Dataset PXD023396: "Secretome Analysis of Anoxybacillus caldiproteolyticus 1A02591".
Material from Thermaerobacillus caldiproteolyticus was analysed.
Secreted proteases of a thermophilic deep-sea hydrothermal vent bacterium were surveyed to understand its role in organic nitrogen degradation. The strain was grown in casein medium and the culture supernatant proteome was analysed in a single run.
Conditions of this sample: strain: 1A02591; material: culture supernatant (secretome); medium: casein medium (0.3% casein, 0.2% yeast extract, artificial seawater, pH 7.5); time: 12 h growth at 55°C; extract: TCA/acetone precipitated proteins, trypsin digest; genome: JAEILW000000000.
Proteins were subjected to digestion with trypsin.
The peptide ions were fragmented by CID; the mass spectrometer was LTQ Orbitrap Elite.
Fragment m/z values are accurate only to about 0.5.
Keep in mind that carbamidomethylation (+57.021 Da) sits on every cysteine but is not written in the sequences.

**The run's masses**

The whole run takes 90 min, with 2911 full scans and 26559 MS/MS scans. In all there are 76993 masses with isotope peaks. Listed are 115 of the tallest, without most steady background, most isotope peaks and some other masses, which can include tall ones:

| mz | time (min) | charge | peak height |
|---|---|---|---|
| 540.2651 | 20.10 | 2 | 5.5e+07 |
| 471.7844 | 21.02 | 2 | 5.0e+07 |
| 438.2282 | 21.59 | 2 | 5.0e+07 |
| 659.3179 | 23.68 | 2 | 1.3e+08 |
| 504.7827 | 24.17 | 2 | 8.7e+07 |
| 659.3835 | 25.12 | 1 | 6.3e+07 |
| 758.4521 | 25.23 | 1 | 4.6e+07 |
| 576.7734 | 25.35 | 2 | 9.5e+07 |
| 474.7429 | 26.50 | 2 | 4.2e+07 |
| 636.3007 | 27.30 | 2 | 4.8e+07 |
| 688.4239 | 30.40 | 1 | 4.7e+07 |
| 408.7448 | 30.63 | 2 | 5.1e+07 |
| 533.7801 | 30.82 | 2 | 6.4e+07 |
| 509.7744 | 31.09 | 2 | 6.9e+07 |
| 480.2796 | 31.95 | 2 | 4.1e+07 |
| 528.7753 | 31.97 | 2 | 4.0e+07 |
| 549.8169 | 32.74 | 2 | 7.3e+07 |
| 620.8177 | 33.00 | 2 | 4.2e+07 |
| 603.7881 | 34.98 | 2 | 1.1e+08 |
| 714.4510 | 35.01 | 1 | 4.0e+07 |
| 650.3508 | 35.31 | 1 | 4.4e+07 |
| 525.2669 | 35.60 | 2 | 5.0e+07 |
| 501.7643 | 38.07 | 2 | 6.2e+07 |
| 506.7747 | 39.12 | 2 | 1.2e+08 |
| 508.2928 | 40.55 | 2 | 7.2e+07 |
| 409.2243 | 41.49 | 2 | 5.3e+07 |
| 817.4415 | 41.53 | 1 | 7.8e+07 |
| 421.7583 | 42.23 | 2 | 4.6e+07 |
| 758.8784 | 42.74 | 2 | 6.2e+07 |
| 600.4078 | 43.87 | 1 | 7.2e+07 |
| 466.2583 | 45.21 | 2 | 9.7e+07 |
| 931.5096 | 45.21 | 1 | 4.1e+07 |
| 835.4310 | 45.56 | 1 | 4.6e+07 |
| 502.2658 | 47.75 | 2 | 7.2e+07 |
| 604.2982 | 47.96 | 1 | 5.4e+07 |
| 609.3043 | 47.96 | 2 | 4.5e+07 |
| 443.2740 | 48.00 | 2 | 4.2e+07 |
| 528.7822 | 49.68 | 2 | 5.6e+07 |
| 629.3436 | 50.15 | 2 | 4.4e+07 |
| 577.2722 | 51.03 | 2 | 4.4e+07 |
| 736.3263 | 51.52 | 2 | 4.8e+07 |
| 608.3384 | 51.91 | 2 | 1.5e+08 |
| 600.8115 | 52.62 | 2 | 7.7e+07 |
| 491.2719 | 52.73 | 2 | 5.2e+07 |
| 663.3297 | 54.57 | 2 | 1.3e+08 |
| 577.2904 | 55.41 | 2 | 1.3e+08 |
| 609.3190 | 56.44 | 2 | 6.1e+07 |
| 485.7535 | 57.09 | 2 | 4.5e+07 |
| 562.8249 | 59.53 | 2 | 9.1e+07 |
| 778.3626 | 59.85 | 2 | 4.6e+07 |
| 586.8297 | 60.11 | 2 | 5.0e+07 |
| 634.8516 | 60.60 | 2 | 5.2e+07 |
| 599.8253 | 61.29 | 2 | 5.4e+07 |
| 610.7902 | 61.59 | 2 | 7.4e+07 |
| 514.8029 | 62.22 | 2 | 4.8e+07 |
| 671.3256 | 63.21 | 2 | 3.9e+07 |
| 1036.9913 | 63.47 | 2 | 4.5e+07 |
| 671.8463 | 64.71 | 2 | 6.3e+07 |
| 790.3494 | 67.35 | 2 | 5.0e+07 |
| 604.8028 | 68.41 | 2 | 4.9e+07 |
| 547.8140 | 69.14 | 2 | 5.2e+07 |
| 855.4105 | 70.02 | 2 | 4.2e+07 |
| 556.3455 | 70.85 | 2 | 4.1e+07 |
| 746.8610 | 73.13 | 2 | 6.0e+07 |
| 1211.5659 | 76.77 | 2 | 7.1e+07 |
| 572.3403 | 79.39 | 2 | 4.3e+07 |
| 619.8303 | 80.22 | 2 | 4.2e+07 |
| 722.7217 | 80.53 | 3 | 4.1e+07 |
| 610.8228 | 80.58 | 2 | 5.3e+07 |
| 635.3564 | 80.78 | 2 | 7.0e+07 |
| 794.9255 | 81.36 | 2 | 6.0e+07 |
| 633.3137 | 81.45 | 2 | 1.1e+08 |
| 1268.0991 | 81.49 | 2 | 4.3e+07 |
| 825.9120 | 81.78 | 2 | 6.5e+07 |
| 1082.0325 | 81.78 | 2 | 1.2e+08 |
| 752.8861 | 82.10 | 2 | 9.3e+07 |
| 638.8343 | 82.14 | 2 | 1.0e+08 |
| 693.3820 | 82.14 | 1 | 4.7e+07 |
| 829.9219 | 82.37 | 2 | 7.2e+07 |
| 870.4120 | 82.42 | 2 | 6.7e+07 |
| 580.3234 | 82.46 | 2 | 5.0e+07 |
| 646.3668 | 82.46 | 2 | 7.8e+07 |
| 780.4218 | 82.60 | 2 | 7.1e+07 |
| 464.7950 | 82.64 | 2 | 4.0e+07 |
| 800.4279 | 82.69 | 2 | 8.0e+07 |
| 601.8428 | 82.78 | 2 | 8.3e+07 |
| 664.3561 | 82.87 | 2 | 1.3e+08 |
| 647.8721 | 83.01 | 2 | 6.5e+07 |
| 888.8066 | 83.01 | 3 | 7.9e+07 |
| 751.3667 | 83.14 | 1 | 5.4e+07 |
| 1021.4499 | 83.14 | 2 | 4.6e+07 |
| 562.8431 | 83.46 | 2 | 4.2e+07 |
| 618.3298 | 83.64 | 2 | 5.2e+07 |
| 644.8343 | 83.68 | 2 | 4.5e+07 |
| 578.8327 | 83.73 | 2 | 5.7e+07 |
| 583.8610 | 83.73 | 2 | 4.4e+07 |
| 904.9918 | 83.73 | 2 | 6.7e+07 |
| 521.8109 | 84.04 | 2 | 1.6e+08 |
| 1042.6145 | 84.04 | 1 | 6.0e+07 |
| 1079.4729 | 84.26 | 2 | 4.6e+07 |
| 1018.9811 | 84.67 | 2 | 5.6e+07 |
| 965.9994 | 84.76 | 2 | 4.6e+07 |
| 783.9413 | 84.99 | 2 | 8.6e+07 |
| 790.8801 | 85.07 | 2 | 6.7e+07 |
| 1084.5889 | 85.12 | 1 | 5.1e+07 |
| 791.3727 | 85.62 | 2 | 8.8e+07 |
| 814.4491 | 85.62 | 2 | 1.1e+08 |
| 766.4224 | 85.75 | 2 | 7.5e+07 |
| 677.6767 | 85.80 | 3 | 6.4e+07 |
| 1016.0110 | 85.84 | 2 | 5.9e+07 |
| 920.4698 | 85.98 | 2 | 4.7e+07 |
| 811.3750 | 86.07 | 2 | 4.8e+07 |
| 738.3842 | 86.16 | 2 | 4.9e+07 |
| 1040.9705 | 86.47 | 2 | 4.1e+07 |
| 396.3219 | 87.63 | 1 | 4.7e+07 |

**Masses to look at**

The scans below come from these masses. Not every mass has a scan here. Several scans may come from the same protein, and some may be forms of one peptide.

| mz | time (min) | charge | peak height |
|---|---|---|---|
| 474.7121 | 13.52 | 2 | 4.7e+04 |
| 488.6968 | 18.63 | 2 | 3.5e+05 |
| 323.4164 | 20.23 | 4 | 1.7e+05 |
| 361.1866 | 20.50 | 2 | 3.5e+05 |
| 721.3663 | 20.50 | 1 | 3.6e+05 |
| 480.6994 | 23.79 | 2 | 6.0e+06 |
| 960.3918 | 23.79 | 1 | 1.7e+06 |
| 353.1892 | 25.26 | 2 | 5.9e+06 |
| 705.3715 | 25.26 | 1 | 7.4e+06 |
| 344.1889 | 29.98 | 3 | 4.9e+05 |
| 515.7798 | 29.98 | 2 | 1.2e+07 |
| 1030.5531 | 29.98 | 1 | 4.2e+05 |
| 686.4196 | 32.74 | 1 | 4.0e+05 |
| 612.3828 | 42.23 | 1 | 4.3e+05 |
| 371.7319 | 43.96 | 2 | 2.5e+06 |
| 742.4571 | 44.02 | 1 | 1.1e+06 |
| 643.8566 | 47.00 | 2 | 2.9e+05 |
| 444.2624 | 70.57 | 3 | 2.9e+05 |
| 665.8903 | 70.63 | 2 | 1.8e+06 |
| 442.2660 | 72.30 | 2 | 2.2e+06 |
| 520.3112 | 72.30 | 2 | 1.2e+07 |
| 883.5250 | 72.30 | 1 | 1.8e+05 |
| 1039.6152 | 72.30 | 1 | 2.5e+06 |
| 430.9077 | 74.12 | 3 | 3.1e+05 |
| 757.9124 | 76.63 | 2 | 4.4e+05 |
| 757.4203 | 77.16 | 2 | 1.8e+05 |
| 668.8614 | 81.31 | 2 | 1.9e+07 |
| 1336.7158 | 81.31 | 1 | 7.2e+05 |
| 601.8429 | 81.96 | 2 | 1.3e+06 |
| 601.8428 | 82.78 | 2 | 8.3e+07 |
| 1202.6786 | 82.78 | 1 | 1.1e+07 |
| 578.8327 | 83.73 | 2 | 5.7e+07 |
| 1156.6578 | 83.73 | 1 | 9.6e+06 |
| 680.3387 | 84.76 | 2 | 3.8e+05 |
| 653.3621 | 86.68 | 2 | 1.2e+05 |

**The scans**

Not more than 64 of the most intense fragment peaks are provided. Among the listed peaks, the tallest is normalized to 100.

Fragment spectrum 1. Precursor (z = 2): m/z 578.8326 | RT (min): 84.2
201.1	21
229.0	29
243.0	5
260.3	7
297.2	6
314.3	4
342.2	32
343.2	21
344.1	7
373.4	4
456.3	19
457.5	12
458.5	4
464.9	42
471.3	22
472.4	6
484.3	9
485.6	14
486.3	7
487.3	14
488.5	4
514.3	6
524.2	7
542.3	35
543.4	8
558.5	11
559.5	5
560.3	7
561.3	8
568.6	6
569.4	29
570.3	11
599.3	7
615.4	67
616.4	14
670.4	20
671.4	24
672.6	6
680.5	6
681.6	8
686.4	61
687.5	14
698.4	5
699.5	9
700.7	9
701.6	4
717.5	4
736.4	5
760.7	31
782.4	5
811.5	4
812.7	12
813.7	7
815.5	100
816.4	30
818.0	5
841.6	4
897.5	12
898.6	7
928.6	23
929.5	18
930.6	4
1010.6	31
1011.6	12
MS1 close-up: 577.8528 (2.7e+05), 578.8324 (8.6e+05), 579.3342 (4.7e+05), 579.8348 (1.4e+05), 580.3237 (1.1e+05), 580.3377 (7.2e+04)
Ranking:
  DLIEAGANIIK (confidence 99%)
Ions assigned: a2 201.1 | b2 229.0 | y2 260.3 | a3 314.3 | b3 342.2 | y3 373.4 | y9 2+ 464.9 | b4 471.3 | b4 isotope 472.4 | y4 487.3 | y4 isotope 488.5 | a5 514.3 | b5-H2O 524.2 | b5 542.3 | b5 isotope 543.4 | b6 599.3 | y6 615.4 | y6 isotope 616.4 | b7 670.4 | y7 686.4 | y7 isotope 687.5 | y8 815.5 | y8 isotope 816.4 | b9 897.5 | b9 isotope 898.6 | y9 928.6 | b10 1010.6 | b10 isotope 1011.6

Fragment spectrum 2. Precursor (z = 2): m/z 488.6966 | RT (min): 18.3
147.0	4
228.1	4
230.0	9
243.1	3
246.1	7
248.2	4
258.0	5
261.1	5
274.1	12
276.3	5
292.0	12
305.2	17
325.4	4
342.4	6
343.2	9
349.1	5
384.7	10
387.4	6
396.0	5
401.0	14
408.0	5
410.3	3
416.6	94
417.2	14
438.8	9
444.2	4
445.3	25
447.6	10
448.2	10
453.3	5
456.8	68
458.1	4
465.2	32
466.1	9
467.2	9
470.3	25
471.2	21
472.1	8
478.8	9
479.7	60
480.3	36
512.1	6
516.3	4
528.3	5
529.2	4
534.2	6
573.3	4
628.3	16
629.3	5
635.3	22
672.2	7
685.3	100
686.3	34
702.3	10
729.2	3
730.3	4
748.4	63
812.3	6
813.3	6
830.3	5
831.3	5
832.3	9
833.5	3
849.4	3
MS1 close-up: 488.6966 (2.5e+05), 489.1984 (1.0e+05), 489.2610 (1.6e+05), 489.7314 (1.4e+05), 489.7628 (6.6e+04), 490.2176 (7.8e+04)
Ranking:
  SGM[Oxidation]GYCGTK (confidence 99%)
Ions assigned: y1 147.0 | y2-H2O 230.0 | y2 248.2 | b3-H2O 274.1 | b3 292.0 | y3 305.2 | y6 2+ 343.2 | b4 349.1 | y7 2+ 416.6 | y8 2+ 445.3 | y4-NH3 448.2 | y4 465.2 | y4 isotope 466.1 | precursor-H2O 2+ 479.7 | b5 512.1 | y5 628.3 | y5 isotope 629.3 | b6 672.2 | y6 685.3 | y6 isotope 686.3 | b7 729.2 | b8-H2O 812.3 | b8 830.3 | y7 832.3 | y7 isotope 833.5

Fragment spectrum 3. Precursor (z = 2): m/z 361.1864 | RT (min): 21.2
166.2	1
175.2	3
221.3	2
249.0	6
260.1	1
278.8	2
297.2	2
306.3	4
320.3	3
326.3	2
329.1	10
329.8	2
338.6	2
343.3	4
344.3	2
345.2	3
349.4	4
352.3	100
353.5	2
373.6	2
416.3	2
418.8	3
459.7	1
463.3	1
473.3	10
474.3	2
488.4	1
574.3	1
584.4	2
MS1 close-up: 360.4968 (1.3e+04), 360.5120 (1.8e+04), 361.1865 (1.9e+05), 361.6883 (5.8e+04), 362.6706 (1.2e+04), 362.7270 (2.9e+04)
Ranking:
  M[Oxidation]TGAGLR (confidence 99%)
Ions assigned: y1 175.2 | b2 249.0 | b3 306.3 | y3 345.2 | precursor-H2O 2+ 352.3 | y5 473.3 | y5 isotope 474.3

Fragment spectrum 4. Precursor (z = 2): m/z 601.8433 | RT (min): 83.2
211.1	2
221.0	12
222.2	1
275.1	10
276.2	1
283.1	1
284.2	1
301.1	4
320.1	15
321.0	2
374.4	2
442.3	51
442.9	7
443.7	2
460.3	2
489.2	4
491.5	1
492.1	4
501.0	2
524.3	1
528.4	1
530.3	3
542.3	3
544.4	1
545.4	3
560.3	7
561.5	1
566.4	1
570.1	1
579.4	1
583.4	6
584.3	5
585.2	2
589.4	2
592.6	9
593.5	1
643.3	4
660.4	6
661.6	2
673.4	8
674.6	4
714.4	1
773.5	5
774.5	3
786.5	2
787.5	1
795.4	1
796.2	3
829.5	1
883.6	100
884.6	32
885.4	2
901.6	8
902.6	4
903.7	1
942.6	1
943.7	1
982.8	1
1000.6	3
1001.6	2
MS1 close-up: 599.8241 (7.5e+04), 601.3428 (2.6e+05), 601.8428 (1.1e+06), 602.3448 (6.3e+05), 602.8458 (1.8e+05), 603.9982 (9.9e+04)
Ranking:
  YGVPIIADGGIK (confidence 99%)
Ions assigned: b2 221.0 | b3 320.1 | y4 374.4 | y9 2+ 442.3 | y5 489.2 | b5 530.3 | y6-H2O 542.3 | y6 560.3 | y6 isotope 561.5 | precursor-H2O 2+ 592.6 | b6 643.3 | y7 673.4 | y8 786.5 | y8 isotope 787.5 | y9 883.6 | y9 isotope 884.6

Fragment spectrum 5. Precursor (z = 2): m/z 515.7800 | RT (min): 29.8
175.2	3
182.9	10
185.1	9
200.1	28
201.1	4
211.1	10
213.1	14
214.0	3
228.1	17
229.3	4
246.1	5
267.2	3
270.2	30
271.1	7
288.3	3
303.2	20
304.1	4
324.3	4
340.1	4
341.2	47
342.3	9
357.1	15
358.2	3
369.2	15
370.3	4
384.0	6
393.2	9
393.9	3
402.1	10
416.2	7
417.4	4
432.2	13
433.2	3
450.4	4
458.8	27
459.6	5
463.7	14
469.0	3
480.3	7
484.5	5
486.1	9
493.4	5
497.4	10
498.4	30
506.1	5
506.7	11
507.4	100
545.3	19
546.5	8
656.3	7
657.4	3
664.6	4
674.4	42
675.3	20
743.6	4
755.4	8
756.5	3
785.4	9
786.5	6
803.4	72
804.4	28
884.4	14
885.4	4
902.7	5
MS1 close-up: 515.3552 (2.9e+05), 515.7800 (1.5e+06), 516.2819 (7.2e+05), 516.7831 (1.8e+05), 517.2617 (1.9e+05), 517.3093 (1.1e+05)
Ranking:
  NLEELREK (confidence 99%)
Ions assigned: a2 200.1 | b2-NH3 211.1 | b2 228.1 | b3-NH3 340.1 | b3 357.1 | b3 isotope 358.2 | y6 2+ 402.1 | y3 432.2 | y3 isotope 433.2 | y7 2+ 458.8 | b4 486.1 | precursor-H2O 2+ 506.7 | y4 545.3 | y4 isotope 546.5 | y5-H2O 656.3 | y5-H2O isotope 657.4 | y5 674.4 | y5 isotope 675.3 | b6 755.4 | b6 isotope 756.5 | y6-H2O 785.4 | y6 803.4 | y6 isotope 804.4 | b7 884.4 | b7 isotope 885.4

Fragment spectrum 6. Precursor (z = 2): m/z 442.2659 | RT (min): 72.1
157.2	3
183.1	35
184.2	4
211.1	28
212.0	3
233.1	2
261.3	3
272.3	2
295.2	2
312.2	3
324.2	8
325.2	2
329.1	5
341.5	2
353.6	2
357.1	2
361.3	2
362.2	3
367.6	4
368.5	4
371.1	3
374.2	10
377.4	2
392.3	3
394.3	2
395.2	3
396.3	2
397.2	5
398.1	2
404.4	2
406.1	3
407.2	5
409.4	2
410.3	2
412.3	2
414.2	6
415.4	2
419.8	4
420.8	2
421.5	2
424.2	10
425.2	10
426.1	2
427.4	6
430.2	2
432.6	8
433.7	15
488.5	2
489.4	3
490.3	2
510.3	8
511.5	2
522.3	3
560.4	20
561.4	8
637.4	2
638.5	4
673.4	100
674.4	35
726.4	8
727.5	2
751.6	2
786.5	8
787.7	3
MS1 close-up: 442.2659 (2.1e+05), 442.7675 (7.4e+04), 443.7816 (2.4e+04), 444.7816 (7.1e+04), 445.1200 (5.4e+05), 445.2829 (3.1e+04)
Compared with scan 4, the neutral mass is about 319.15 Da lighter. Recurring here: scan 4's y4, y6, y7 and y8. Shifted by that mass: scan 4's b5 to 211.1 (b2 here), b6 to 324.2 (b3 here).
Ranking:
  PIIADGGIK (confidence 99%)
Ions assigned: a2 183.1 | b2 211.1 | b3 324.2 | y4 374.2 | b4 395.2 | b5 510.3 | b5 isotope 511.5 | y6 560.4 | y6 isotope 561.4 | y7 673.4 | y7 isotope 674.4 | y8 786.5

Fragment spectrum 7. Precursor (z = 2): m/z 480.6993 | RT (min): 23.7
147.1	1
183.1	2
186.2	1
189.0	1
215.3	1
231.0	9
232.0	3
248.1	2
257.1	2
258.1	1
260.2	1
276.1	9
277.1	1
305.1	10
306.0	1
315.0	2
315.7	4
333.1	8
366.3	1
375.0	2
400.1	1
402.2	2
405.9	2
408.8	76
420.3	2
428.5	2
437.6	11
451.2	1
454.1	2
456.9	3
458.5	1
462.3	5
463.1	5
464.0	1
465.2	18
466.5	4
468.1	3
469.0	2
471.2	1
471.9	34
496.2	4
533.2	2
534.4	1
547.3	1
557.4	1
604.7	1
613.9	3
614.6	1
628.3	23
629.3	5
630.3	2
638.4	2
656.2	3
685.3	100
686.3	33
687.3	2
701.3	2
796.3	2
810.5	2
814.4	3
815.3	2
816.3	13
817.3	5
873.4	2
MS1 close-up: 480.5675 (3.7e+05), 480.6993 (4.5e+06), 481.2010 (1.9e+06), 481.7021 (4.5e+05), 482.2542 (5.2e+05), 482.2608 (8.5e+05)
Relative to scan 2, this peptide measures about 15.99 Da lighter. The peaks in common include scan 2's y3, y4, y5 and y6. Moved by the same mass: scan 2's b3 to 276.1, b4 to 333.1, b5 to 496.2, b6 to 656.2, b8 to 814.4.
Ranking:
  SGMGYCGTK (confidence 99%)
Ions assigned: b3 276.1 | y3 305.1 | b4 333.1 | y7 2+ 408.8 | y8 2+ 437.6 | y4 465.2 | a5 468.1 | precursor-H2O 2+ 471.9 | b5 496.2 | y5 628.3 | y5 isotope 629.3 | b6 656.2 | y6 685.3 | y6 isotope 686.3 | b8 814.4 | y7 816.3 | y7 isotope 817.3 | y8 873.4

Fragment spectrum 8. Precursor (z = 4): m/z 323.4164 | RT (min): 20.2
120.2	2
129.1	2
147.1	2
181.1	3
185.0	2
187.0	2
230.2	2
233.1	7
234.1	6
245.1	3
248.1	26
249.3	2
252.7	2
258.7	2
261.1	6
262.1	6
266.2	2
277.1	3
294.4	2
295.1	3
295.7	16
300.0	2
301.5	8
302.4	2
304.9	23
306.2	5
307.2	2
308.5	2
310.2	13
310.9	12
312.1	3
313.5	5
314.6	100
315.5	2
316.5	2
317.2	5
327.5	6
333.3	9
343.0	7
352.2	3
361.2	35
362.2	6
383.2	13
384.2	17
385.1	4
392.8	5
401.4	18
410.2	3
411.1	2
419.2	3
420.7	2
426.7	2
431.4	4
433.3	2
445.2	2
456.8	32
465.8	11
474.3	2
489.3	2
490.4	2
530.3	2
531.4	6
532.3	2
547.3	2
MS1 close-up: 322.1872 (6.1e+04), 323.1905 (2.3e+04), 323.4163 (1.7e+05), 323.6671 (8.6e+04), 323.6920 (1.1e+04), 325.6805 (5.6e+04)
Ranking:
  ESHPHDVQITK (confidence 99%)
Ions assigned: y1 147.1 | y2 248.1 | b8 3+ 310.9 | y3 361.2 | y3 isotope 362.2 | b8-H2O 2+ 456.8 | b8 2+ 465.8

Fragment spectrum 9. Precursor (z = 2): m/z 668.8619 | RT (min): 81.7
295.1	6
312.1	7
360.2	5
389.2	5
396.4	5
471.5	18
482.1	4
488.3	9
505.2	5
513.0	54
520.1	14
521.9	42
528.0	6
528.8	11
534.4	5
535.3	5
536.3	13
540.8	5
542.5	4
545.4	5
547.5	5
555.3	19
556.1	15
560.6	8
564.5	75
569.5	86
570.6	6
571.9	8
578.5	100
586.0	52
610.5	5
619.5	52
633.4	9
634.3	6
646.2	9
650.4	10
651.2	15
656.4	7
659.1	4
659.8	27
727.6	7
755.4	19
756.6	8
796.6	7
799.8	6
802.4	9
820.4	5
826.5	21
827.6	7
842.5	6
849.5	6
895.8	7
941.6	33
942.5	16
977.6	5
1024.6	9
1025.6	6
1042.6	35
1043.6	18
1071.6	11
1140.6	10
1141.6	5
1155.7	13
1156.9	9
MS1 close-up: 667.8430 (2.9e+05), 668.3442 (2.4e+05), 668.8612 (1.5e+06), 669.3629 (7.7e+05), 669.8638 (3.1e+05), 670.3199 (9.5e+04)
Ranking:
  VPYKGPLADTIY (confidence 99%)
Ions assigned: y2 295.1 | b3 360.2 | y3 396.4 | b9 2+ 471.5 | b4 488.3 | b10 2+ 521.9 | b5 545.4 | b11 2+ 578.5 | y11 2+ 619.5 | precursor-H2O 2+ 659.8 | a7 727.6 | b7 755.4 | b7 isotope 756.6 | b8 826.5 | b8 isotope 827.6 | y8 849.5 | b9 941.6 | b9 isotope 942.5 | y9 977.6 | b10-H2O 1024.6 | b10 1042.6 | b10 isotope 1043.6 | y10 1140.6 | y10 isotope 1141.6 | b11 1155.7

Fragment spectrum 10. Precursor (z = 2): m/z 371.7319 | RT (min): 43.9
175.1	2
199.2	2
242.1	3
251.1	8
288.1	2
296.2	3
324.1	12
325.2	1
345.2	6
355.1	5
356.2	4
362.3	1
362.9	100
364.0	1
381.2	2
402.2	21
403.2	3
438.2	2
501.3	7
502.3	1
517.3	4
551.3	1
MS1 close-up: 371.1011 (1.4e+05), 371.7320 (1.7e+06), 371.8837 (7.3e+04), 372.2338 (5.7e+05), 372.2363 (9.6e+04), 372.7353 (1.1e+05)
Ranking:
  QLVGGLR (confidence 99%)
Ions assigned: y1 175.1 | b2 242.1 | y5 2+ 251.1 | y2 288.1 | b3-NH3 324.1 | y3 345.2 | precursor-H2O 2+ 362.9 | b4-NH3 381.2 | y4 402.2 | y4 isotope 403.2 | y5 501.3 | y5 isotope 502.3

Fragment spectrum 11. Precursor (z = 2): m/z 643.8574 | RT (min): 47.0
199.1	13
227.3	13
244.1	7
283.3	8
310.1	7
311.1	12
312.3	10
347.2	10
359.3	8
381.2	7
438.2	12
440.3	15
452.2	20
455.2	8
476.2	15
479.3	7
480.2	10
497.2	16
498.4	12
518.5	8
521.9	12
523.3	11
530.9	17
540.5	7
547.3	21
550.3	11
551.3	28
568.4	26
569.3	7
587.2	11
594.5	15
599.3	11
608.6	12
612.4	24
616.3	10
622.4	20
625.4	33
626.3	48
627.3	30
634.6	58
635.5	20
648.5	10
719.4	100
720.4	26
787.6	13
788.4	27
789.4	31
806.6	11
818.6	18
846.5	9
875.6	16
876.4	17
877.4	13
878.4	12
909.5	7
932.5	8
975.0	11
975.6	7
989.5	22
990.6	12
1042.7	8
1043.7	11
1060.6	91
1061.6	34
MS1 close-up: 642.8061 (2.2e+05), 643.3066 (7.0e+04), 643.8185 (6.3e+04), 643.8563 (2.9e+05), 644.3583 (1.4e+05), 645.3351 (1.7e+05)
Ranking:
  IIAGNVATAEATR (confidence 99%)
Ions assigned: a2 199.1 | b2 227.3 | y3 347.2 | b5-NH3 452.2 | y4 476.2 | y11 2+ 530.9 | a6 540.5 | y5 547.3 | b6-H2O 550.3 | b6-NH3 551.3 | b6 568.4 | b6 isotope 569.3 | b7-NH3 622.4 | precursor-H2O 2+ 634.6 | y6 648.5 | y7 719.4 | y7 isotope 720.4 | y9 932.5 | y10 989.5 | y10 isotope 990.6 | y11-H2O 1042.7 | y11 1060.6 | y11 isotope 1061.6

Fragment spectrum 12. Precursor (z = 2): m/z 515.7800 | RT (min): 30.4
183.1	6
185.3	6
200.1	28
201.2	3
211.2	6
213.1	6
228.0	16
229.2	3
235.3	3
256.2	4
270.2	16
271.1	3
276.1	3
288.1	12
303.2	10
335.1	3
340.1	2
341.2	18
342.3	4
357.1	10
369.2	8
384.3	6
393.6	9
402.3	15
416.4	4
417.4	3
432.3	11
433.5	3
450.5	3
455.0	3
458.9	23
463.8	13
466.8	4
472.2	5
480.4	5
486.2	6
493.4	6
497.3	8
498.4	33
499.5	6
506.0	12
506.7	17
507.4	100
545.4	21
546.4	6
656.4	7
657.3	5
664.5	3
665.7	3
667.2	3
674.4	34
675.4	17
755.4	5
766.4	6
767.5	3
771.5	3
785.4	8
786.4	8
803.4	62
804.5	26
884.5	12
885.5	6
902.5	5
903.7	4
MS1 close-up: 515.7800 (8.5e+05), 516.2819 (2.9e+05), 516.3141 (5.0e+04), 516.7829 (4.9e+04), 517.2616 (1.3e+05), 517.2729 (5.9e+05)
The same precursor as scan 5. The peaks in common include scan 5's b6, b7, y3, y4, y5, y6, y6 2+ and y7 2+.
Ranking:
  NLEELREK (confidence 99%)
Ions assigned: a2 200.1 | b2-NH3 211.2 | b2 228.0 | y2 276.1 | b3 357.1 | y6 2+ 402.3 | y3 432.3 | y3 isotope 433.5 | y7 2+ 458.9 | b4 486.2 | precursor-H2O 2+ 506.7 | y4 545.4 | y4 isotope 546.4 | y5-H2O 656.4 | y5 674.4 | y5 isotope 675.4 | b6 755.4 | y6-H2O 785.4 | y6 803.4 | y6 isotope 804.5 | b7 884.5 | b7 isotope 885.5

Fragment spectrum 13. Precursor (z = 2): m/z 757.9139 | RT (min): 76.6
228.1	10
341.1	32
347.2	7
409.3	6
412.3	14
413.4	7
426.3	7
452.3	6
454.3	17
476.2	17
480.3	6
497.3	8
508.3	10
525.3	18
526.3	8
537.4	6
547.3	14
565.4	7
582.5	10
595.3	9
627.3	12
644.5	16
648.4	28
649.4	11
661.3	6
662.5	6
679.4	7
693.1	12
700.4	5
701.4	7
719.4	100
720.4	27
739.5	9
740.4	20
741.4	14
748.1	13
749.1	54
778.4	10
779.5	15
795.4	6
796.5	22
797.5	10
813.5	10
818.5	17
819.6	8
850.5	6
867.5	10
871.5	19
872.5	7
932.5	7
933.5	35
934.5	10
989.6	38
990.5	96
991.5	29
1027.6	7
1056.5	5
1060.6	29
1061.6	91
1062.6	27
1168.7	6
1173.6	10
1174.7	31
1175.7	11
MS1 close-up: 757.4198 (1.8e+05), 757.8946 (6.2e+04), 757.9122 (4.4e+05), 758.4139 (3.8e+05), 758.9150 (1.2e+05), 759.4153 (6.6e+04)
Against scan 11, this peptide measures about 228.11 Da heavier. Recurring here: that scan's y3, y4, y5, y6 and y7. Moved by the same mass, divided by the ion's charge: that scan's b6 to 796.5 (b8 here), y11 2+ to 644.5 (y13 2+ here).
Ranking:
  LNIIAGN[Deamidated]VATAEATR (confidence 95%)
Ions assigned: b2 228.1 | b3 341.1 | y3 347.2 | a4 426.3 | b4 454.3 | y4 476.2 | a5 497.3 | b5 525.3 | b5 isotope 526.3 | y5 547.3 | b6-NH3 565.4 | b6 582.5 | y13 2+ 644.5 | y6 648.4 | y6 isotope 649.4 | b7-H2O 679.4 | y7 719.4 | y7 isotope 720.4 | precursor-H2O 2+ 749.1 | b8-H2O 778.4 | b8-NH3 779.5 | b8 796.5 | b8 isotope 797.5 | y8 818.5 | y8 isotope 819.6 | b9-NH3 850.5 | b9 867.5 | y9 933.5 | y9 isotope 934.5 | y10 990.5 | y10 isotope 991.5 | y11 1061.6 | y11 isotope 1062.6 | b12 1168.7 | y12 1174.7 | y12 isotope 1175.7

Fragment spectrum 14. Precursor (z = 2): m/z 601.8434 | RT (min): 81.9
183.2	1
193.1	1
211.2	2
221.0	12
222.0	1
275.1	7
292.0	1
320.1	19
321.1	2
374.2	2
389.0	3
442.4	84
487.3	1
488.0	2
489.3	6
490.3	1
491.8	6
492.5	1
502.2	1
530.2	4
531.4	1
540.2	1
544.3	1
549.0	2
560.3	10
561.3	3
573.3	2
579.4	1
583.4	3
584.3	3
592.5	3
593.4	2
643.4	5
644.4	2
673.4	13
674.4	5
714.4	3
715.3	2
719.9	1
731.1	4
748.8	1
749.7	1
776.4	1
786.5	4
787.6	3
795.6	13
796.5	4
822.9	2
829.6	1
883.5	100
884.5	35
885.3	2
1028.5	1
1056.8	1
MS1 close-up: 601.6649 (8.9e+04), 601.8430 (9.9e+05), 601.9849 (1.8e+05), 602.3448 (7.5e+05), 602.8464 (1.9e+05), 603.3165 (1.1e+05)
The same precursor as scan 4. Shared peaks include scan 4's b6, y4, y5, y6, y7, y8, y9 and y9 2+.
Ranking:
  YGVPIIADGGIK (confidence 99%)
Ions assigned: b2 221.0 | b3 320.1 | y4 374.2 | y9 2+ 442.4 | y5 489.3 | y5 isotope 490.3 | y10 2+ 491.8 | b5 530.2 | b5 isotope 531.4 | y6 560.3 | y6 isotope 561.3 | b6 643.4 | b6 isotope 644.4 | y7 673.4 | y7 isotope 674.4 | b7 714.4 | y8 786.5 | y8 isotope 787.6 | y9 883.5 | y9 isotope 884.5

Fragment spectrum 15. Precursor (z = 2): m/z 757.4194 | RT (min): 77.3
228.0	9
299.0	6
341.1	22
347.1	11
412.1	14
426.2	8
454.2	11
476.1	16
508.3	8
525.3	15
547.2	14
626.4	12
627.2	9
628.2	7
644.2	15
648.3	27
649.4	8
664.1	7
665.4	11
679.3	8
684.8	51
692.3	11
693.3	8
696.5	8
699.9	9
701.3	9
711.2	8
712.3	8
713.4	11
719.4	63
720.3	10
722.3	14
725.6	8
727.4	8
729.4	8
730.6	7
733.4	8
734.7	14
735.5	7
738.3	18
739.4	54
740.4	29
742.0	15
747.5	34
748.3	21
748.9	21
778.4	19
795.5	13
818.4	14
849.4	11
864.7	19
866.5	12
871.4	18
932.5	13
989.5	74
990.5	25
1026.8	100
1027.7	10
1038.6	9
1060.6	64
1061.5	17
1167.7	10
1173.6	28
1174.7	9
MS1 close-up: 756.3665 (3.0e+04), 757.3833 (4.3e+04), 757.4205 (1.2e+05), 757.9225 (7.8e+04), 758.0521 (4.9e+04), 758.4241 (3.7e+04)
Compared with scan 13, the neutral mass is about 0.99 Da lighter. Shared peaks include that scan's b4, b5, y3, y4, y5, y6, y7 and y8.
Ranking:
  LNIIAGNVATAEATR (confidence 99%)
Ions assigned: b2 228.0 | b3 341.1 | y3 347.1 | a4 426.2 | b4 454.2 | y4 476.1 | b5-NH3 508.3 | b5 525.3 | y5 547.2 | y6 648.3 | y6 isotope 649.4 | b7-NH3 679.3 | b7 696.5 | y7-H2O or y14 2+ 701.3 | y7 719.4 | y7 isotope 720.3 | b8-NH3 778.4 | b8 795.5 | y8 818.4 | b9-NH3 849.4 | b9 866.5 | y9 932.5 | y10 989.5 | y10 isotope 990.5 | b11 1038.6 | y11 1060.6 | y11 isotope 1061.5 | b12 1167.7 | y12 1173.6 | y12 isotope 1174.7

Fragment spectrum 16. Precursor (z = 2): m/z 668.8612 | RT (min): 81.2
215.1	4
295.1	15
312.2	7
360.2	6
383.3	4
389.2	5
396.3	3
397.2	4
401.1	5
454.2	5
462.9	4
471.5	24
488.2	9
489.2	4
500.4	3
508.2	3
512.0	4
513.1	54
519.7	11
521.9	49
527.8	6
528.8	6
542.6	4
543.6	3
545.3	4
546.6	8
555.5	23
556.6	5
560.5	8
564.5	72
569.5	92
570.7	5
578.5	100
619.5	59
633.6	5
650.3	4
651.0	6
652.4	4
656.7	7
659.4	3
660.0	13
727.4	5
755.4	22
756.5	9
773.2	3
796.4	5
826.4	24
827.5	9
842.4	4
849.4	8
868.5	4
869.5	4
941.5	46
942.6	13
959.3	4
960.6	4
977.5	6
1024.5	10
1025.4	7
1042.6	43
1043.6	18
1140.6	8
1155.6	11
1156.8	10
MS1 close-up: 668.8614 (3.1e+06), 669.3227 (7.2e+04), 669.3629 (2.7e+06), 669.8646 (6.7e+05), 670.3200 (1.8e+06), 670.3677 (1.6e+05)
Same precursor as scan 9. The peaks in common include scan 9's b11, b11 2+, y2, y3, y8, y9, y10 and y11 2+.
Ranking:
  VPYKGPLADTIY (confidence 99%)
Ions assigned: y2 295.1 | b3 360.2 | y3 396.3 | b9 2+ 471.5 | b4 488.2 | b10 2+ 521.9 | b5 545.3 | b11 2+ 578.5 | y11 2+ 619.5 | precursor-H2O 2+ 660.0 | a7 727.4 | b7 755.4 | b7 isotope 756.5 | b8 826.4 | b8 isotope 827.5 | y8 849.4 | b9 941.5 | b9 isotope 942.6 | y9 977.5 | b10-H2O 1024.5 | b10 1042.6 | b10 isotope 1043.6 | y10 1140.6 | b11 1155.6 | b11 isotope 1156.8

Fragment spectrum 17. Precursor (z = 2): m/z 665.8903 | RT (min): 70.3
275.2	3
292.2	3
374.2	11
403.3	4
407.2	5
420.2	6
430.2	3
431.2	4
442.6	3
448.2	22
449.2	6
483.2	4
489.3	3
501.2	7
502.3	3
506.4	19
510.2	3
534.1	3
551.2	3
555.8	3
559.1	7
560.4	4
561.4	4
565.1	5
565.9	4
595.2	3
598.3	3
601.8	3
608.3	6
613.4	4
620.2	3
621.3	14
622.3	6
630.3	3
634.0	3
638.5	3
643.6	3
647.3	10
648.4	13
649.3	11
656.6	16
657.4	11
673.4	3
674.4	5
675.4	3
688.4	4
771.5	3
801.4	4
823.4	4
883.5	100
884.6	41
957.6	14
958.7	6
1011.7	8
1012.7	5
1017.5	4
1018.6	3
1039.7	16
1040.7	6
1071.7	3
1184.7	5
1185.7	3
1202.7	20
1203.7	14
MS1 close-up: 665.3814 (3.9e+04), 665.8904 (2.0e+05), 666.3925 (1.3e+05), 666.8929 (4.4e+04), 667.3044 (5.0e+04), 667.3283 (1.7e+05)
Against scan 14, the neutral mass is about 128.09 Da heavier. Shared peaks include that scan's y4, y5, y6, y7 and y9. Moved by the same mass: that scan's b3 to 448.2 (b4 here), b6 to 771.5 (b7 here).
Ranking:
  KYGVPIIADGGIK (confidence 99%)
Ions assigned: b2-NH3 275.2 | b2 292.2 | y4 374.2 | a4 420.2 | b4-H2O 430.2 | b4-NH3 431.2 | b4 448.2 | b4 isotope 449.2 | y5 489.3 | y6 560.4 | y7 673.4 | b7 771.5 | y9 883.5 | y9 isotope 884.6 | b9 957.6 | b9 isotope 958.7 | y11 1039.7 | y11 isotope 1040.7 | b11 1071.7 | y12 1202.7 | y12 isotope 1203.7

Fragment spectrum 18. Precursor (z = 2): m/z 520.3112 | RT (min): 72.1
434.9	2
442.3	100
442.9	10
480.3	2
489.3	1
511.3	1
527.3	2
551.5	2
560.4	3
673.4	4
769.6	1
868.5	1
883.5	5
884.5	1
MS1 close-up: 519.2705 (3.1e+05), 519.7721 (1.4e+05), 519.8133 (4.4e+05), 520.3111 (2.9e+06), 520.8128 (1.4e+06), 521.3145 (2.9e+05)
Relative to scan 6, this peptide measures about 156.09 Da heavier. The two peak together, so the shorter may have broken off the longer in the ion source. Shared peaks include scan 6's y6 and y7. Shifted by that mass: that scan's b3 to 480.3 (b5 here).
Ranking:
  GVPIIADGGIK (confidence 90%)
Ions assigned: y9 2+ 442.3 | b5 480.3 | y6 560.4 | y7 673.4 | y9 883.5 | y9 isotope 884.5

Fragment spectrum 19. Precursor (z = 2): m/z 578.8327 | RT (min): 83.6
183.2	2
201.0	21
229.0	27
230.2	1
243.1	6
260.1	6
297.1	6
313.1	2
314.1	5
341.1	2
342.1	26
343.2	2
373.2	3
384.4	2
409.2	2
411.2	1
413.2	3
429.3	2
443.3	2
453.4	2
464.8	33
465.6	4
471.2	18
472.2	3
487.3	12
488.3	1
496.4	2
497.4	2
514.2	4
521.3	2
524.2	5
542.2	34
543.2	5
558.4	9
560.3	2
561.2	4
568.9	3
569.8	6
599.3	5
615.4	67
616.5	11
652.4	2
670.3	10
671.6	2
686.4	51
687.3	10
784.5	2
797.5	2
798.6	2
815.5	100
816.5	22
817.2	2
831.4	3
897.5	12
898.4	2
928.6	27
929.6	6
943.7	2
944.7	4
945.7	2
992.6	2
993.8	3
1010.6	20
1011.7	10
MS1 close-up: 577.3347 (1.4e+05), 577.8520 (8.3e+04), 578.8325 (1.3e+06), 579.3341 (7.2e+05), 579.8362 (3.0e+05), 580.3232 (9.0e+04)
Same precursor as scan 1. Shared peaks include scan 1's y2, y3, y4, y6, y7, y8, y9 and y9 2+.
Ranking:
  DLIEAGANIIK (confidence 99%)
Ions assigned: a2 201.0 | b2 229.0 | y2-NH3 243.1 | y2 260.1 | a3 314.1 | b3 342.1 | y3 373.2 | a4 443.3 | y9 2+ 464.8 | b4 471.2 | b4 isotope 472.2 | y4 487.3 | y4 isotope 488.3 | a5 514.2 | b5-H2O 524.2 | b5 542.2 | b5 isotope 543.2 | y5 558.4 | precursor-H2O 2+ 569.8 | b6 599.3 | y6 615.4 | y6 isotope 616.5 | b7-H2O 652.4 | b7 670.3 | y7 686.4 | y7 isotope 687.3 | b8 784.5 | y8-H2O 797.5 | y8 815.5 | y8 isotope 816.5 | b9 897.5 | b9 isotope 898.4 | y9 928.6 | y9 isotope 929.6 | b10 1010.6 | b10 isotope 1011.7

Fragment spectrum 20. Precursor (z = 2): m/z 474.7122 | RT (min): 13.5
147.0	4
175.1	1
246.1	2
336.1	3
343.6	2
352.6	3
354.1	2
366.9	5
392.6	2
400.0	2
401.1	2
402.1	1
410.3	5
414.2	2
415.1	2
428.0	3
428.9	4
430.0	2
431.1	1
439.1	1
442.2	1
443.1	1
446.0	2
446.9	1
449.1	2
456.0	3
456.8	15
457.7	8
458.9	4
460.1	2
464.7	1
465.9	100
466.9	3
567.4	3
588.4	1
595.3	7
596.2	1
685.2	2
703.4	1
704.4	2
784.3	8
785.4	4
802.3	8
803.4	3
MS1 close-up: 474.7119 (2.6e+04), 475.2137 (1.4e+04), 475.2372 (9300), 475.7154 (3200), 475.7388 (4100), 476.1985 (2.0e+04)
Ranking:
  ESHPHDVQ (confidence 99%)
Ions assigned: y1 147.0 | y2 246.1 | b3-H2O 336.1 | y6 2+ 366.9 | y7 2+ 410.3 | precursor-H2O 2+ 465.9 | y5 595.3 | y5 isotope 596.2 | b7-H2O 784.3 | b7-H2O isotope 785.4 | b7 802.3 | b7 isotope 803.4

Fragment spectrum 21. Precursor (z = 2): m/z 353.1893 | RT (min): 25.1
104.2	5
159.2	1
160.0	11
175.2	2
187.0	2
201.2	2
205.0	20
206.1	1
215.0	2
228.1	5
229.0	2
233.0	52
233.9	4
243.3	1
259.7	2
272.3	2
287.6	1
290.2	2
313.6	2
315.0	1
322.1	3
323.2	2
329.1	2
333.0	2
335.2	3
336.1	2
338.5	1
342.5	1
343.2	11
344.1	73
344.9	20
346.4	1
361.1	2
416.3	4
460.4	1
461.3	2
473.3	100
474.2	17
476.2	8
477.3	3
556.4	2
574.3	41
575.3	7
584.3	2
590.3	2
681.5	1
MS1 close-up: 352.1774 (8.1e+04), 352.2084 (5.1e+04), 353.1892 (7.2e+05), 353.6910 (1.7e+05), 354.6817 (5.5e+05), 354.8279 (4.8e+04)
Against scan 3, the neutral mass is about 15.99 Da lighter. The peaks in common include that scan's y1 and y5. Moved by the same mass: scan 3's b2 to 233.0.
Ranking:
  MTGAGLR (confidence 98%)
Ions assigned: y1 175.2 | a2 205.0 | b2 233.0 | b4-H2O 343.2 | precursor-H2O 2+ 344.1 | b4 361.1 | y4 416.3 | y5 473.3 | y5 isotope 474.2 | y6 574.3 | y6 isotope 575.3

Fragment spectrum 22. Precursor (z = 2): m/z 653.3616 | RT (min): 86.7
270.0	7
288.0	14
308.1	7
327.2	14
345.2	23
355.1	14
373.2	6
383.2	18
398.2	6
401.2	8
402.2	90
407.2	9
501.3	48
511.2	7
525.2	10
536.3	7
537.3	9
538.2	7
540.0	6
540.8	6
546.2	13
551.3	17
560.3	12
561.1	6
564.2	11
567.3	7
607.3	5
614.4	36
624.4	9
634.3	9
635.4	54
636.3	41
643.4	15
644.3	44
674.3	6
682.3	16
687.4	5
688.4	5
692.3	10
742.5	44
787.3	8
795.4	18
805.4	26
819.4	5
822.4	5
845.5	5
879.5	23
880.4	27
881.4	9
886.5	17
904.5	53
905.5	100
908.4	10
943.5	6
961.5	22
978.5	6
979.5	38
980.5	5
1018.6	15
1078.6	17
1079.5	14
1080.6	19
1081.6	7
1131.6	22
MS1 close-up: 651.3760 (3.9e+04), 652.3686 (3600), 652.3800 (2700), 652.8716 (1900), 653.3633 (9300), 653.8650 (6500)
Compared with scan 10, the neutral mass is about 563.26 Da heavier. The peaks in common include that scan's y3, y4 and y5. Shifted by that mass: that scan's b2 to 805.4 (b7 here).
Ranking:
  ADTIYQLVGGLR (confidence 99%)
Ions assigned: b3-H2O 270.0 | b3 288.0 | y3-H2O 327.2 | y3 345.2 | a4 373.2 | b4-H2O 383.2 | b4 401.2 | y4 402.2 | y5 501.3 | a5 536.3 | b5-H2O 546.2 | y10 2+ 560.3 | b5 564.2 | y6 614.4 | precursor-H2O 2+ 644.3 | b6-H2O 674.3 | b6 692.3 | y7 742.5 | b7-H2O 787.3 | b7 805.4 | b8-H2O 886.5 | b8 904.5 | y8 905.5 | b9-H2O 943.5 | b9 961.5 | y9 1018.6 | b11 1131.6

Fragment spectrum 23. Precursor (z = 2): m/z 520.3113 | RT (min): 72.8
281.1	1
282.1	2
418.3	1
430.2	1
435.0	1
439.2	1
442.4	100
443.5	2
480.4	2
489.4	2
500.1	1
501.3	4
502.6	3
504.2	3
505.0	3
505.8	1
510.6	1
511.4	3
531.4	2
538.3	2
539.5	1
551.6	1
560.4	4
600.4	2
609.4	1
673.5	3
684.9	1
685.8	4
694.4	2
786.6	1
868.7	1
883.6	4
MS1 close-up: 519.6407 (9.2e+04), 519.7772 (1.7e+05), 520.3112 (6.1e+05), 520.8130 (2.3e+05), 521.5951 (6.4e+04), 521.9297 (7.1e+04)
Same precursor as scan 18. Shared peaks include that scan's b5, y6, y7, y9 and y9 2+.
Ranking:
  GVPIIADGGIK (confidence 99%)
Ions assigned: y9 2+ 442.4 | b5 480.4 | y5 489.4 | precursor-H2O 2+ 511.4 | y6 560.4 | y7 673.5 | y9 883.6

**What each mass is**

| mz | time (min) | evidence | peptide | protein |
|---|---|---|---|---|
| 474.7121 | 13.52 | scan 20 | ESHPHDVQ | guaB |
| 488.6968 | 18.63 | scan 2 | SGM[Oxidation]GYCGTK | guaB |
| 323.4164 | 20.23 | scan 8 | ESHPHDVQITK | guaB |
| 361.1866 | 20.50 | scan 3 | M[Oxidation]TGAGLR | guaB |
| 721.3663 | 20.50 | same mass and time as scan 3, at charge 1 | M[Oxidation]TGAGLR | guaB |
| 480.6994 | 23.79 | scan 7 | SGMGYCGTK | guaB |
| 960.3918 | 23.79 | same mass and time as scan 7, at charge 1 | SGMGYCGTK | guaB |
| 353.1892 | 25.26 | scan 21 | MTGAGLR | guaB |
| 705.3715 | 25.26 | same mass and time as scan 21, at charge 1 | MTGAGLR | guaB |
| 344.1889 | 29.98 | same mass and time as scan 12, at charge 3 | NLEELREK | guaB |
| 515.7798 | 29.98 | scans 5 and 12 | NLEELREK | guaB |
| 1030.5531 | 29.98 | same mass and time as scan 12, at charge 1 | NLEELREK | guaB |
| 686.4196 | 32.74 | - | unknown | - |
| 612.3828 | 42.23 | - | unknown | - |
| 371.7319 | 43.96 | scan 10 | QLVGGLR | guaB |
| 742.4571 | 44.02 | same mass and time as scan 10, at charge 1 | QLVGGLR | guaB |
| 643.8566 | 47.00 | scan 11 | IIAGNVATAEATR | guaB |
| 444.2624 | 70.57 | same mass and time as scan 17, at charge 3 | KYGVPIIADGGIK | guaB |
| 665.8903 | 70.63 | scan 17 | KYGVPIIADGGIK | guaB |
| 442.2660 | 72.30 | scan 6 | PIIADGGIK | guaB |
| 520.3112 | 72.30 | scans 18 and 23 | GVPIIADGGIK | guaB |
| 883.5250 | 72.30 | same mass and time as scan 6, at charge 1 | PIIADGGIK | guaB |
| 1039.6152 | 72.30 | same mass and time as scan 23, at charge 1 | GVPIIADGGIK | guaB |
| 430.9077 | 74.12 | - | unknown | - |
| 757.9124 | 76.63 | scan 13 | LNIIAGN[Deamidated]VATAEATR | guaB |
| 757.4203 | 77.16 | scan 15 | LNIIAGNVATAEATR | guaB |
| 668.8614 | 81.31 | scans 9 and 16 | VPYKGPLADTIY | guaB |
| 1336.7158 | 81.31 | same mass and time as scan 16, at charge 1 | VPYKGPLADTIY | guaB |
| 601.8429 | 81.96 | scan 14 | YGVPIIADGGIK | guaB |
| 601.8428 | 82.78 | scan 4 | YGVPIIADGGIK | guaB |
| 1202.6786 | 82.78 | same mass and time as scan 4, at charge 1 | YGVPIIADGGIK | guaB |
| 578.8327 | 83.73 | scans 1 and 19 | DLIEAGANIIK | guaB |
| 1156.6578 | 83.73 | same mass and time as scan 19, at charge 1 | DLIEAGANIIK | guaB |
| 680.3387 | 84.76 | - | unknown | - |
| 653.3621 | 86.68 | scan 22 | ADTIYQLVGGLR | guaB |

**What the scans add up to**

- Scans 1, 2, 3, 4, 5, 6, 7, 8, 9, 10, 11, 12, 13, 14, 15, 16, 17, 18, 19, 20, 21, 22 and 23: 15 peptides of Inosine-5'-monophosphate dehydrogenase (guaB, A0A7V9ZA86, Thermaerobacillus caldiproteolyticus). These scans cover residues 274-299, 333-345, 422-457 and 463-480 of its 488 residues.